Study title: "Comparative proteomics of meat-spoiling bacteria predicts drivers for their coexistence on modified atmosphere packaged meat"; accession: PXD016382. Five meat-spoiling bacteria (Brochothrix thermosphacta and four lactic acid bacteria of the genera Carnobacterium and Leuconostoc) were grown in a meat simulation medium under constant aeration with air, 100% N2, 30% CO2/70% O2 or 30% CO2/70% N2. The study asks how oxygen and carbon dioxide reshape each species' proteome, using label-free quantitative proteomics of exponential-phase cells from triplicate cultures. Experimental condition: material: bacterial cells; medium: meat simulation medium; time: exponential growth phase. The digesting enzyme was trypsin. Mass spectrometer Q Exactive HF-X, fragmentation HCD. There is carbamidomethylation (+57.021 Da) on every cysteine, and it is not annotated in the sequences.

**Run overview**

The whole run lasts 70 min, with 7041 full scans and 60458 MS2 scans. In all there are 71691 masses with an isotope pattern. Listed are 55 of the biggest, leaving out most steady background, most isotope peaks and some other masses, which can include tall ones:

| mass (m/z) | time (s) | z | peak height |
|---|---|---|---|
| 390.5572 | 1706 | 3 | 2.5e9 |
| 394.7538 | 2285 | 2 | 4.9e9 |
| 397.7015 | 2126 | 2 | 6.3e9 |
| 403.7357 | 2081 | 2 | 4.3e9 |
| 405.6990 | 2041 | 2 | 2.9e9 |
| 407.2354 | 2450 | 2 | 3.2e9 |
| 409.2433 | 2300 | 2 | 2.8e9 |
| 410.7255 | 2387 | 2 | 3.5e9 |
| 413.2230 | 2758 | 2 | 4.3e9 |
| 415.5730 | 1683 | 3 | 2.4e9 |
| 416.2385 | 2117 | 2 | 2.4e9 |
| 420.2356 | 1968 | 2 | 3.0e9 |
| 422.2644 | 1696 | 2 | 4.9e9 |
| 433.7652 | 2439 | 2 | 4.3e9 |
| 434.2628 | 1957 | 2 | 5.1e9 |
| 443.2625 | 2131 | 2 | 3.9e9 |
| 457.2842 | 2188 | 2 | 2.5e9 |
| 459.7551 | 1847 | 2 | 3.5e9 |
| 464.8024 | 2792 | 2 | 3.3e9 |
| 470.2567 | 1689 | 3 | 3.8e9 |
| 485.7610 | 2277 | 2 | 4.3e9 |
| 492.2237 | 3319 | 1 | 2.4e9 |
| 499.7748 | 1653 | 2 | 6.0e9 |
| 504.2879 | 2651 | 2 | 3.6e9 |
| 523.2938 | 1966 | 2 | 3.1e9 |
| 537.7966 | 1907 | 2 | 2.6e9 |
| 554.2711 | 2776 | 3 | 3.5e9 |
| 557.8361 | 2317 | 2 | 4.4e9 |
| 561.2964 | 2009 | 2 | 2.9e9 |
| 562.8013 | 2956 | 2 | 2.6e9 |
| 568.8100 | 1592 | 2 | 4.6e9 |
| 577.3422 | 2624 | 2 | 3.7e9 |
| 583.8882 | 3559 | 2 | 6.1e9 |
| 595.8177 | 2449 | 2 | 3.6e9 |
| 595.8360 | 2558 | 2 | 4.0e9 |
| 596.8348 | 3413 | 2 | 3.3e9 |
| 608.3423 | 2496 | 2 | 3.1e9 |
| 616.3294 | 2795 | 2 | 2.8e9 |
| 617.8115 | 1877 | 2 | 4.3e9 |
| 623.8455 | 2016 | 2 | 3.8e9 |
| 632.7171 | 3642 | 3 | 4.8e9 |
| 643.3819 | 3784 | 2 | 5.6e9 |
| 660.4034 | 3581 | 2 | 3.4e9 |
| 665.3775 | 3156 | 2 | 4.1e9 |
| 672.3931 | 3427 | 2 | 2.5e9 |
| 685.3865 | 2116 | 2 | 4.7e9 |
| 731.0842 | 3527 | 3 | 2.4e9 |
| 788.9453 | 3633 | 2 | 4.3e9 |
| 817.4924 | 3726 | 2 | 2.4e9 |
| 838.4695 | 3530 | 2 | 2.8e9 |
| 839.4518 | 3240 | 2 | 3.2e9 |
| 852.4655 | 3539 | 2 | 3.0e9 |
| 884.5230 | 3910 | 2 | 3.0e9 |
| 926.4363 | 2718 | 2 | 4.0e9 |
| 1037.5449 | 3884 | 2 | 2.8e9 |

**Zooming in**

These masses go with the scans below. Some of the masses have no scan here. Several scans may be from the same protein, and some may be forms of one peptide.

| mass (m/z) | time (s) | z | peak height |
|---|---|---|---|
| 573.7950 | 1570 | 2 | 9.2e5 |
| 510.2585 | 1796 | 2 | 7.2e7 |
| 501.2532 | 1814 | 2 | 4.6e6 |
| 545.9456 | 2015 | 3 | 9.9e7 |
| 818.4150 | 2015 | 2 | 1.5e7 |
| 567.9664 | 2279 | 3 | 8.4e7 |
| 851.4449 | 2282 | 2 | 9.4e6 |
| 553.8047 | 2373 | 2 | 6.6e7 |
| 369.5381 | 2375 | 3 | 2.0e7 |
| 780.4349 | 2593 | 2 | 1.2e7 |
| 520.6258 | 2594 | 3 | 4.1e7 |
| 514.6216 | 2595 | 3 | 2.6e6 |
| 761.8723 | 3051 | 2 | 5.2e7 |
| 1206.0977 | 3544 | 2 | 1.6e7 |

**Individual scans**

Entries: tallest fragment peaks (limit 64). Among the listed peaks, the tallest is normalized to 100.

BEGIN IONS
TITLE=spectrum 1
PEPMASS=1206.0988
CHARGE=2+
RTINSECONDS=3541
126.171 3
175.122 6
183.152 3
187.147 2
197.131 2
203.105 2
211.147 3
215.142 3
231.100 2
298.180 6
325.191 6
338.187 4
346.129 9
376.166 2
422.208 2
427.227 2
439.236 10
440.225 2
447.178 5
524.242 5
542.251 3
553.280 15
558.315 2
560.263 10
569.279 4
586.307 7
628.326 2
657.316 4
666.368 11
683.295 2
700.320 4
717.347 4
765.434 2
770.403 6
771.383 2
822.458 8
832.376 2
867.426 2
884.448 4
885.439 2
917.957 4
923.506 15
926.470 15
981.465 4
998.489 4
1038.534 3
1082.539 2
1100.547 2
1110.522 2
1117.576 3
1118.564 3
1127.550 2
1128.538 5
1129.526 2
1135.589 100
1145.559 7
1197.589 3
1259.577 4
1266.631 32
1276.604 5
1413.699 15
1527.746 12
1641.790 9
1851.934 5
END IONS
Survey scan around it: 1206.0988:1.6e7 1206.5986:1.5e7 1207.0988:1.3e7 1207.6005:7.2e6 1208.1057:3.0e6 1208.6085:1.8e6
Identified fragments: 175.12 y1 | 338.19 y2 | 439.24 y3 | 553.28 y4 | 666.37 y5 | 765.43 y6 | 822.46 y7 | 923.51 y8 | 1038.53 y9 | 1135.59 y10 | 1266.63 y11 | 1413.70 y12 | 1527.75 y13 | 1641.79 y14 | 1851.93 y16 | 926.47 y16++ | 215.14 b2 | 560.26 b5 | 657.32 b6 | 770.40 b7 | 884.45 b8 | 998.49 b9 | 1145.56 b10 | 1276.60 b11 | 422.21 y3-NH3 | 1117.58 y10-H2O | 1118.56 y10-NH3 | 917.96 y16-NH3++ | 197.13 b2-H2O | 298.18 b3-H2O | 427.23 b4-H2O | 542.25 b5-H2O | 867.43 b8-NH3 | 981.47 b9-NH3 | 1127.55 b10-H2O | 1128.54 b10-NH3 | 1259.58 b11-NH3 | 187.15 a2 | 1197.59 precursor-NH3++ | 183.15 int. PL-CO | 203.11 int. TT | 211.15 int. PL | 231.10 int. TE | 325.19 int. PLN | 346.13 int. TED | 376.17 int. NNF | 447.18 int. TTED | 586.31 int. PLNNF | 717.35 int. PLNNFM
Top hit: ITTEDPLNNFMPDTGVINTYR (prob. 0.99)
Protein: Pyruvate carboxylase (CNY62_02285, A0A1D2LTM3)

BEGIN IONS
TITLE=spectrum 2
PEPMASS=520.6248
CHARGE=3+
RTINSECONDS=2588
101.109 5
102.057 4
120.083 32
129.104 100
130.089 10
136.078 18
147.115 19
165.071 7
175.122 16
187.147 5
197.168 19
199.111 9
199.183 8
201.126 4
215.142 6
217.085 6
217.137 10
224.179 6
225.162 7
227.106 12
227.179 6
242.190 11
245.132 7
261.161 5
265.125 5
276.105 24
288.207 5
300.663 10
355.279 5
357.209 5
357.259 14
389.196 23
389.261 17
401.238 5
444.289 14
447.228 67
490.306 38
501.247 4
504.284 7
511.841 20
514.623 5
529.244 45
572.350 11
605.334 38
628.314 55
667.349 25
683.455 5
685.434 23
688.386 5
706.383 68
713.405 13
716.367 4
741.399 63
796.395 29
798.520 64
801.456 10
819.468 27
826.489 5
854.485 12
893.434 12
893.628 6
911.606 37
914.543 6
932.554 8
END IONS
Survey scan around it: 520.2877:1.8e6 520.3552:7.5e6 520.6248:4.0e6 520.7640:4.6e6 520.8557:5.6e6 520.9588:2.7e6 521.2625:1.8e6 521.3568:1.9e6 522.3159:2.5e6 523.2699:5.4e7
Identified fragments: 175.12 y1 | 288.21 y2 | 389.26 y3 | 490.31 y4 | 605.33 y5 | 706.38 y6 | 819.47 y7 | 932.55 y8 | 529.24 b4 | 265.13 b4++ | 628.31 b5 | 741.40 b6 | 854.49 b7 | 801.46 y7-H2O | 914.54 y8-H2O | 102.06 a1 | 501.25 a4 | 713.41 a6 | 826.49 a7 | 514.62 precursor-H2O+++
Top hit: ERNEVLLTDTTLR (prob. 0.99)
Protein: Pyruvate carboxylase (CNY62_02285, A0A1D2LTM3)

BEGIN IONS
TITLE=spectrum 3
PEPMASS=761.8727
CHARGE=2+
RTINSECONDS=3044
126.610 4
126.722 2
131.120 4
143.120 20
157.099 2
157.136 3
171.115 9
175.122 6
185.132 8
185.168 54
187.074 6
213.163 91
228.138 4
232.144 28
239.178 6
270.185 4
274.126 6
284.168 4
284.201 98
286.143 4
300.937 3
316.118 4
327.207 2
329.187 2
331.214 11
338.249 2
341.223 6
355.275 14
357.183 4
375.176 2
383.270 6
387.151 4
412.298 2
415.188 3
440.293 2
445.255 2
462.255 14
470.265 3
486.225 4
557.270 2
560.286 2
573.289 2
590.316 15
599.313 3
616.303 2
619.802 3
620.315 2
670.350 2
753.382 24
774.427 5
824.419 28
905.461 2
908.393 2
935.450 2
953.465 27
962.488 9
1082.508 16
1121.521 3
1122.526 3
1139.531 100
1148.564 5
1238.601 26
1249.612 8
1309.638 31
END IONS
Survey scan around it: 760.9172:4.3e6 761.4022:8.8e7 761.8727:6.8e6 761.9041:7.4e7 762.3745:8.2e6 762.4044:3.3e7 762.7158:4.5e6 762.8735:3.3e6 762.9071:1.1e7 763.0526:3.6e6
Identified fragments: 175.12 y1 | 445.26 y4 | 560.29 y5 | 774.43 y7 | 905.46 y8 | 962.49 y9 | 1148.56 y10 | 1249.61 y11 | 274.13 b2 | 375.18 b3 | 616.30 y11-H2O++
Top hit: ICTWGMTLDQAAR (prob. 0.90)
Protein: Pyruvate carboxylase (CNY62_02285, A0A1D2LTM3)
Looks chimeric with: VLAVGEEAYQMVGR (2+, m/z 761.40): 213.16 b2 | 232.14 y2 | 284.20 b3 | 331.21 y3 | 383.27 b4 | 440.29 b5 | 462.26 y4 | 590.32 y5 | 753.38 y6 | 824.42 y7 | 953.47 y8 | 1082.51 y9 | 1139.53 y10 | 1238.60 y11 | 1309.64 y12

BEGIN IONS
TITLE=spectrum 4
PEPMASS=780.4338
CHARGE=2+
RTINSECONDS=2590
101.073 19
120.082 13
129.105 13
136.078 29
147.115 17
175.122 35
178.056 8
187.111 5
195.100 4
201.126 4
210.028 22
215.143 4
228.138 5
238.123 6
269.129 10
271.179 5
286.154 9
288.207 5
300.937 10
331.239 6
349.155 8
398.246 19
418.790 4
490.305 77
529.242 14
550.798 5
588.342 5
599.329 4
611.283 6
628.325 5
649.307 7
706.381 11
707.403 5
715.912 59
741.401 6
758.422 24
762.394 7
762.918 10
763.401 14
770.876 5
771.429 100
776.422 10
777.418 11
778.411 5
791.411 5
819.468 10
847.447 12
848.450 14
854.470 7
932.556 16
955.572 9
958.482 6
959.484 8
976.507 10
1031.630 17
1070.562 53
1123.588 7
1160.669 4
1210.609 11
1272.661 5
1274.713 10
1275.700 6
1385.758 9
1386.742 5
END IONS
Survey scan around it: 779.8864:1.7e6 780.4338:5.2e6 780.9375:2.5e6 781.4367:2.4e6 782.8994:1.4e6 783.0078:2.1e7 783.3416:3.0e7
The same neutral mass as scan 2, in a different charge state and at about the same time. The peaks in common include that scan's b4, b6, y1, y2, y4, y6, y7 and y8.
Identified fragments: 175.12 y1 | 288.21 y2 | 490.31 y4 | 706.38 y6 | 819.47 y7 | 932.56 y8 | 1031.63 y9 | 1160.67 y10 | 1274.71 y11 | 715.91 y12++ | 286.15 b2 | 529.24 b4 | 741.40 b6 | 1070.56 b9 | 1272.66 b11 | 1385.76 b12 | 271.18 y2-NH3 | 707.40 y12-NH3++ | 269.13 b2-NH3 | 611.28 b5-NH3 | 771.43 precursor-H2O++ | 215.14 int. LT
Top hit: ERNEVLLTDTTLR (prob. 0.99)
Protein: Pyruvate carboxylase (CNY62_02285, A0A1D2LTM3)
Looks chimeric with: YGQSFQAGMGAEAIK (2+, m/z 779.38): 147.12 y1 | 331.24 y3 | 349.16 b3 | 588.34 y6 | 847.45 y9

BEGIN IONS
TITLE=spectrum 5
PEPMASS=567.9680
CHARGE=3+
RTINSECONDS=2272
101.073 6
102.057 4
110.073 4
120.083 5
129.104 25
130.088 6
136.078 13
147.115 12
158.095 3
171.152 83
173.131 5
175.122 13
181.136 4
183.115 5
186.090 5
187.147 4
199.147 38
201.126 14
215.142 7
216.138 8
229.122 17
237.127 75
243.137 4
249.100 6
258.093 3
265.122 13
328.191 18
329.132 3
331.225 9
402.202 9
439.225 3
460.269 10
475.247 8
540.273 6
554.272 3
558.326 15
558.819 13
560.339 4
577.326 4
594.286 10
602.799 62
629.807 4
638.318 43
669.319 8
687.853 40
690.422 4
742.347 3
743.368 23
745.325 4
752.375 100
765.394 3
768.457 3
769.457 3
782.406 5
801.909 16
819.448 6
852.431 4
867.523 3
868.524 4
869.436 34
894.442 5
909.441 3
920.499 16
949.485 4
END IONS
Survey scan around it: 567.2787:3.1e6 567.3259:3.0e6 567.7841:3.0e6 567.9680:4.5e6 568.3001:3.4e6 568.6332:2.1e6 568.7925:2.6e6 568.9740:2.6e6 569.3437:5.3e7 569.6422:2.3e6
Identified fragments: 175.12 y1 | 331.23 y2 | 460.27 y3 | 554.27 y9++ | 602.80 y10++ | 638.32 y11++ | 687.85 y12++ | 752.38 y13++ | 801.91 y14++ | 199.15 b2 | 328.19 b3 | 158.10 y1-NH3 | 594.29 y10-NH3++ | 629.81 y11-NH3++ | 743.37 y13-H2O++ | 181.14 b2-H2O | 171.15 a2 | 173.13 int. LS-CO | 183.12 int. LS-H2O | 187.15 int. TL-CO | 201.13 int. LS | 215.14 int. TL | 229.12 int. VE | 258.09 int. PC | 329.13 int. APC | 102.06 imm. E
Top hit: VVEVAPCATLSDERR (prob. 0.99)
Protein: Pyruvate carboxylase (CNY62_02285, A0A1D2LTM3)
Looks chimeric with: TYSIETYEK (2+, m/z 567.28): 147.12 y1 | 265.12 b2 | 439.23 y3 | 540.27 y4 | 669.32 y5 | 782.41 y6 | 869.44 y7

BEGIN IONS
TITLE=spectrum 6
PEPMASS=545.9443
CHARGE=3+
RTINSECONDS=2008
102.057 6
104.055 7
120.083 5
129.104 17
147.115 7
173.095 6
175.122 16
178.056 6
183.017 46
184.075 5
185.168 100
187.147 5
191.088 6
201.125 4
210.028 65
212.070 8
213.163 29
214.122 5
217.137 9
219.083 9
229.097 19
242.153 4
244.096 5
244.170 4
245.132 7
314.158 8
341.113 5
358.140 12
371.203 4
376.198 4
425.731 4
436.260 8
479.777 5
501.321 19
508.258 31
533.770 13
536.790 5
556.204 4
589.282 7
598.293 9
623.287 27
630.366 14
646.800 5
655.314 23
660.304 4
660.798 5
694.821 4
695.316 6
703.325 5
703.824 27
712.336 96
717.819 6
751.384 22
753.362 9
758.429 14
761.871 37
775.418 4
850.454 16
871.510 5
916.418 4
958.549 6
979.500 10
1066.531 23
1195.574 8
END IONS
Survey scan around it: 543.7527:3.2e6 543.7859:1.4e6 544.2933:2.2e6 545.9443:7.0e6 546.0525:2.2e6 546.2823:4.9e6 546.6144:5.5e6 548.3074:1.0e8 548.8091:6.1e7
Identified fragments: 175.12 y1 | 508.26 y4 | 623.29 y5 | 751.38 y6 | 376.20 y6++ | 850.45 y7 | 425.73 y7++ | 979.50 y8 | 1066.53 y9 | 533.77 y9++ | 1195.57 y10 | 598.29 y10++ | 655.31 y11++ | 712.34 y12++ | 761.87 y13++ | 213.16 b2 | 589.28 y10-H2O++ | 646.80 y11-NH3++ | 703.33 y12-H2O++ | 703.82 y12-NH3++ | 753.36 y13-NH3++ | 185.17 a2 | 214.12 int. VN | 229.10 int. NN | 244.10 int. NE | 358.14 int. NNE | 102.06 imm. E | 120.08 imm. F
Top hit: IVNNESEVKDGFER (prob. 0.99)
Protein: Pyruvate carboxylase (CNY62_02285, A0A1D2LTM3)

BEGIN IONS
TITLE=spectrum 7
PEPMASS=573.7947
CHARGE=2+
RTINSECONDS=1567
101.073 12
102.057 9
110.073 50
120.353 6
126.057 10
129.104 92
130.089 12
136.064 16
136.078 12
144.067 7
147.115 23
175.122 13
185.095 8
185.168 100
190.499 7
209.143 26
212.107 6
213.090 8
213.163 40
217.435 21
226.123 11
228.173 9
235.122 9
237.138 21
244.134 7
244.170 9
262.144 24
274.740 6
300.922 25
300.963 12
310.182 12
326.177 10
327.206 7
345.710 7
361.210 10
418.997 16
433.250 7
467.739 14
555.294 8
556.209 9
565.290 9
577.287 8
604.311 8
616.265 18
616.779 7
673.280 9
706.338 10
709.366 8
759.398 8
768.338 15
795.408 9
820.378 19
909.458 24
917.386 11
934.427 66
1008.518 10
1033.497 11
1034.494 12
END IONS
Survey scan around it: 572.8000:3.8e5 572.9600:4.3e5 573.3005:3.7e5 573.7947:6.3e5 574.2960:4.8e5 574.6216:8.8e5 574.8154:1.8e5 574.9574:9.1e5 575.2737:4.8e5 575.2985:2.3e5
Compared with scan 6, the neutral mass is about 489.24 Da lighter. Shared peaks include that scan's b2. Moved by the same mass: that scan's y6 to 262.14 (y2 here), y7 to 361.21 (y3 here), y9 to 577.29 (y5 here), y10 to 706.34 (y6 here).
Identified fragments: 262.14 y2 | 361.21 y3 | 577.29 y5 | 706.34 y6 | 820.38 y7 | 934.43 y8 | 1033.50 y9 | 213.16 b2 | 327.21 b3 | 244.13 y2-H2O | 917.39 y8-NH3 | 310.18 b3-NH3 | 185.17 a2 | 565.29 precursor-NH3++ | 102.06 imm. E | 1034.49 y9 isotope
Top hit: IVNNESEVKD (prob. 0.99)
Protein: Pyruvate carboxylase (CNY62_02285, A0A1D2LTM3)

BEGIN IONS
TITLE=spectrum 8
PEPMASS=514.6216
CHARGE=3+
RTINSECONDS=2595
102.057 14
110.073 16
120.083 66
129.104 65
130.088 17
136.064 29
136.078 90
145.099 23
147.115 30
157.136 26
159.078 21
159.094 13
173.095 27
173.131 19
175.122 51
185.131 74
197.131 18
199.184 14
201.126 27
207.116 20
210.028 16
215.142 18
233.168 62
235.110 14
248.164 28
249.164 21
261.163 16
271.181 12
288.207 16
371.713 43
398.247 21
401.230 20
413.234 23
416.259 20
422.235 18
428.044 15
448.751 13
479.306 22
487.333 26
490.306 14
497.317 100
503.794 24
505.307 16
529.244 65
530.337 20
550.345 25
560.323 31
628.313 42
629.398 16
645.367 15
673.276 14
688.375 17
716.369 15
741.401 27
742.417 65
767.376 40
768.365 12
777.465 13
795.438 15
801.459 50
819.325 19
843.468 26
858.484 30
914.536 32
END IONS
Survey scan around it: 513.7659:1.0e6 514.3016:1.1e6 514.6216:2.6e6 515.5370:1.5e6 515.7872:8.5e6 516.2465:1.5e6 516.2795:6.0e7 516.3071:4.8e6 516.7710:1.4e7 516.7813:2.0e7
Identified fragments: 175.12 y1 | 288.21 y2 | 490.31 y4 | 688.38 y6 | 801.46 y7 | 401.23 y7++ | 914.54 y8 | 529.24 b4 | 628.31 b5 | 741.40 b6 | 271.18 y2-NH3 | 102.06 a1
Top hit: ERNEVLLTD[Dehydrated]TTLR (prob. 0.50); alternatively ERNEVLLT[Dehydrated]DTTLR (prob. 0.40); alternatively other (prob. 0.10)
Protein: Pyruvate carboxylase (CNY62_02285, A0A1D2LTM3)

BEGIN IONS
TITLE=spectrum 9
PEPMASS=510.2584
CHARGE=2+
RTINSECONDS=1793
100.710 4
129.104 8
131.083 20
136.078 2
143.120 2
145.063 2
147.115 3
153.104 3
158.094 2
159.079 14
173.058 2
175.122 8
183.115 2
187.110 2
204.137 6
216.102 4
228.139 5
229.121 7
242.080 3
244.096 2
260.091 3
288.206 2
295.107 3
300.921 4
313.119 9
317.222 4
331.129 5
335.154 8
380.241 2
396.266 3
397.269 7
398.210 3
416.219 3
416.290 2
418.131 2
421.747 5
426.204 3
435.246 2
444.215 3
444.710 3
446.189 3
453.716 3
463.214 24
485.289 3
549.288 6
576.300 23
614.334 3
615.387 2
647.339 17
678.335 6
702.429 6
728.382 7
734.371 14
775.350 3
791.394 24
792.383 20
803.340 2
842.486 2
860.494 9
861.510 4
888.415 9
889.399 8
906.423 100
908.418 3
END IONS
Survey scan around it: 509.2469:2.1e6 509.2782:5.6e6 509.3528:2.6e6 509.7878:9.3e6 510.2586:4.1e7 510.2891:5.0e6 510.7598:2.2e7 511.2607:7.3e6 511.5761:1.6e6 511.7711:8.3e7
Identified fragments: 175.12 y1 | 335.15 y2 | 463.21 y3 | 576.30 y4 | 647.34 y5 | 734.37 y6 | 791.39 y7 | 906.42 y8 | 453.72 y8++ | 229.12 b2 | 444.22 b5 | 158.09 y1-NH3 | 446.19 y3-NH3 | 888.42 y8-H2O | 889.40 y8-NH3 | 444.71 y8-H2O++ | 426.20 b5-H2O | 416.22 a5 | 131.08 int. SA-CO | 145.06 int. GS | 159.08 int. SA | 173.06 int. N[Deamidated]G | 216.10 int. GSA | 242.08 int. N[Deamidated]GS-H2O | 260.09 int. N[Deamidated]GS | 331.13 int. N[Deamidated]GSA
Top hit: IN[Deamidated]GSAIQCR (prob. 0.95)
Protein: Pyruvate carboxylase (CNY62_02285, A0A1D2LTM3)

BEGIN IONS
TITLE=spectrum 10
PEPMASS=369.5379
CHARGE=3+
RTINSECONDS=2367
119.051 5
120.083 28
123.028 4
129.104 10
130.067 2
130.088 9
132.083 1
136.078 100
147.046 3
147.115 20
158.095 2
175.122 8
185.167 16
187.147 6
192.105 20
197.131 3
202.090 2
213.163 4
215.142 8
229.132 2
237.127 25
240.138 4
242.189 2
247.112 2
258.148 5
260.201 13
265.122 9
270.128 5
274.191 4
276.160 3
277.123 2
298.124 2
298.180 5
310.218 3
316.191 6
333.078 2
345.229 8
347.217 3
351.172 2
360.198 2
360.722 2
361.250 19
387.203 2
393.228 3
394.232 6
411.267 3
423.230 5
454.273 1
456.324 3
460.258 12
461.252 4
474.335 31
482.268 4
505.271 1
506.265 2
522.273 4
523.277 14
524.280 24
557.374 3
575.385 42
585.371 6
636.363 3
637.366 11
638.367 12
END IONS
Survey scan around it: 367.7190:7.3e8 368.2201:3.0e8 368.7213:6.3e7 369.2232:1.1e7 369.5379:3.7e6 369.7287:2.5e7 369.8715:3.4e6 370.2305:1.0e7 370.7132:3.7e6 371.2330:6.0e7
Identified fragments: 175.12 y1 | 274.19 y2 | 345.23 y3 | 460.26 y4 | 258.15 b2 | 158.10 y1-NH3 | 240.14 b2-H2O | 482.27 b4-H2O | 120.08 imm. F
Top hit: EKELFDAVR (prob. 0.90)
Protein: Pyruvate carboxylase (CNY62_02285, A0A1D2LTM3)

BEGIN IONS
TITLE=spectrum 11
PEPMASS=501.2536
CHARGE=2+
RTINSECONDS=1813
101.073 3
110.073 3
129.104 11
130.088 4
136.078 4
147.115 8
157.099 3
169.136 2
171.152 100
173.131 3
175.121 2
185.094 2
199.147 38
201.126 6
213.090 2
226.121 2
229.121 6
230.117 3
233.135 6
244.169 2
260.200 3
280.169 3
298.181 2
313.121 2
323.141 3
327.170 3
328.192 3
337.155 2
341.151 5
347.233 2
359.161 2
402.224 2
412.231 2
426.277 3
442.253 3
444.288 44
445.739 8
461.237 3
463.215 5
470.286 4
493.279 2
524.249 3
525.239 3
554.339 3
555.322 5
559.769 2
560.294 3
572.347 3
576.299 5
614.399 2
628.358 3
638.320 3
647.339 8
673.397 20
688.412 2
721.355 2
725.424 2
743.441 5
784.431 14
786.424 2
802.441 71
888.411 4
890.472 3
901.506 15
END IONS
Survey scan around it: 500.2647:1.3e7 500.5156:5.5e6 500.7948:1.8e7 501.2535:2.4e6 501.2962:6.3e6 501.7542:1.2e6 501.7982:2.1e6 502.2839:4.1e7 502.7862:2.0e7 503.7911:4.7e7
Identified fragments: 175.12 y1 | 463.22 y3 | 576.30 y4 | 647.34 y5 | 888.41 y8 | 337.16 b4-H2O | 101.07 imm. Q
Top hit: IN[Ammonia-loss]GSAIQCR (prob. 0.35); alternatively other (prob. 0.65)
Protein: Pyruvate carboxylase (CNY62_02285, A0A1D2LTM3), if the peptide is right

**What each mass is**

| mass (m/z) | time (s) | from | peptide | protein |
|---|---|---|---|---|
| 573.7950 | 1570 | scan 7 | IVNNESEVKD | Pyruvate carboxylase (A0A1D2LTM3) |
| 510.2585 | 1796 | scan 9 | IN[Deamidated]GSAIQCR | Pyruvate carboxylase (A0A1D2LTM3) |
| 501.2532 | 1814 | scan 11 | IN[Ammonia-loss]GSAIQCR (only a guess) | Pyruvate carboxylase (A0A1D2LTM3), if the peptide is right |
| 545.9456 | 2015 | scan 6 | IVNNESEVKDGFER | Pyruvate carboxylase (A0A1D2LTM3) |
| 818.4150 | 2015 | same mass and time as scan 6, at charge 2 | IVNNESEVKDGFER | Pyruvate carboxylase (A0A1D2LTM3) |
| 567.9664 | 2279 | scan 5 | VVEVAPCATLSDERR | Pyruvate carboxylase (A0A1D2LTM3) |
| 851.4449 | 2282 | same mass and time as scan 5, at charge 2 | VVEVAPCATLSDERR | Pyruvate carboxylase (A0A1D2LTM3) |
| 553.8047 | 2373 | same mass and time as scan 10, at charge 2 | EKELFDAVR | Pyruvate carboxylase (A0A1D2LTM3) |
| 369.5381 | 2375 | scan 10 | EKELFDAVR | Pyruvate carboxylase (A0A1D2LTM3) |
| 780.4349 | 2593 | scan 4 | ERNEVLLTDTTLR | Pyruvate carboxylase (A0A1D2LTM3) |
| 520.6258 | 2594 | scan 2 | ERNEVLLTDTTLR | Pyruvate carboxylase (A0A1D2LTM3) |
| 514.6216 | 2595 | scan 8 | ERNEVLLTD[Dehydrated]TTLR (site uncertain) | Pyruvate carboxylase (A0A1D2LTM3) |
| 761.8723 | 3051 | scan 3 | ICTWGMTLDQAAR | Pyruvate carboxylase (A0A1D2LTM3) |
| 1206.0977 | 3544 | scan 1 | ITTEDPLNNFMPDTGVINTYR | Pyruvate carboxylase (A0A1D2LTM3) |

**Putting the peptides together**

- Scans 1, 2, 3, 4, 5, 6, 7, 8, 9 and 10: 8 peptides of Pyruvate carboxylase (CNY62_02285, A0A1D2LTM3). These scans cover residues 173-186, 241-255, 338-367, 398-410, 488-496 and 528-540 of its 1144 residues. Scan 11 may belong here too.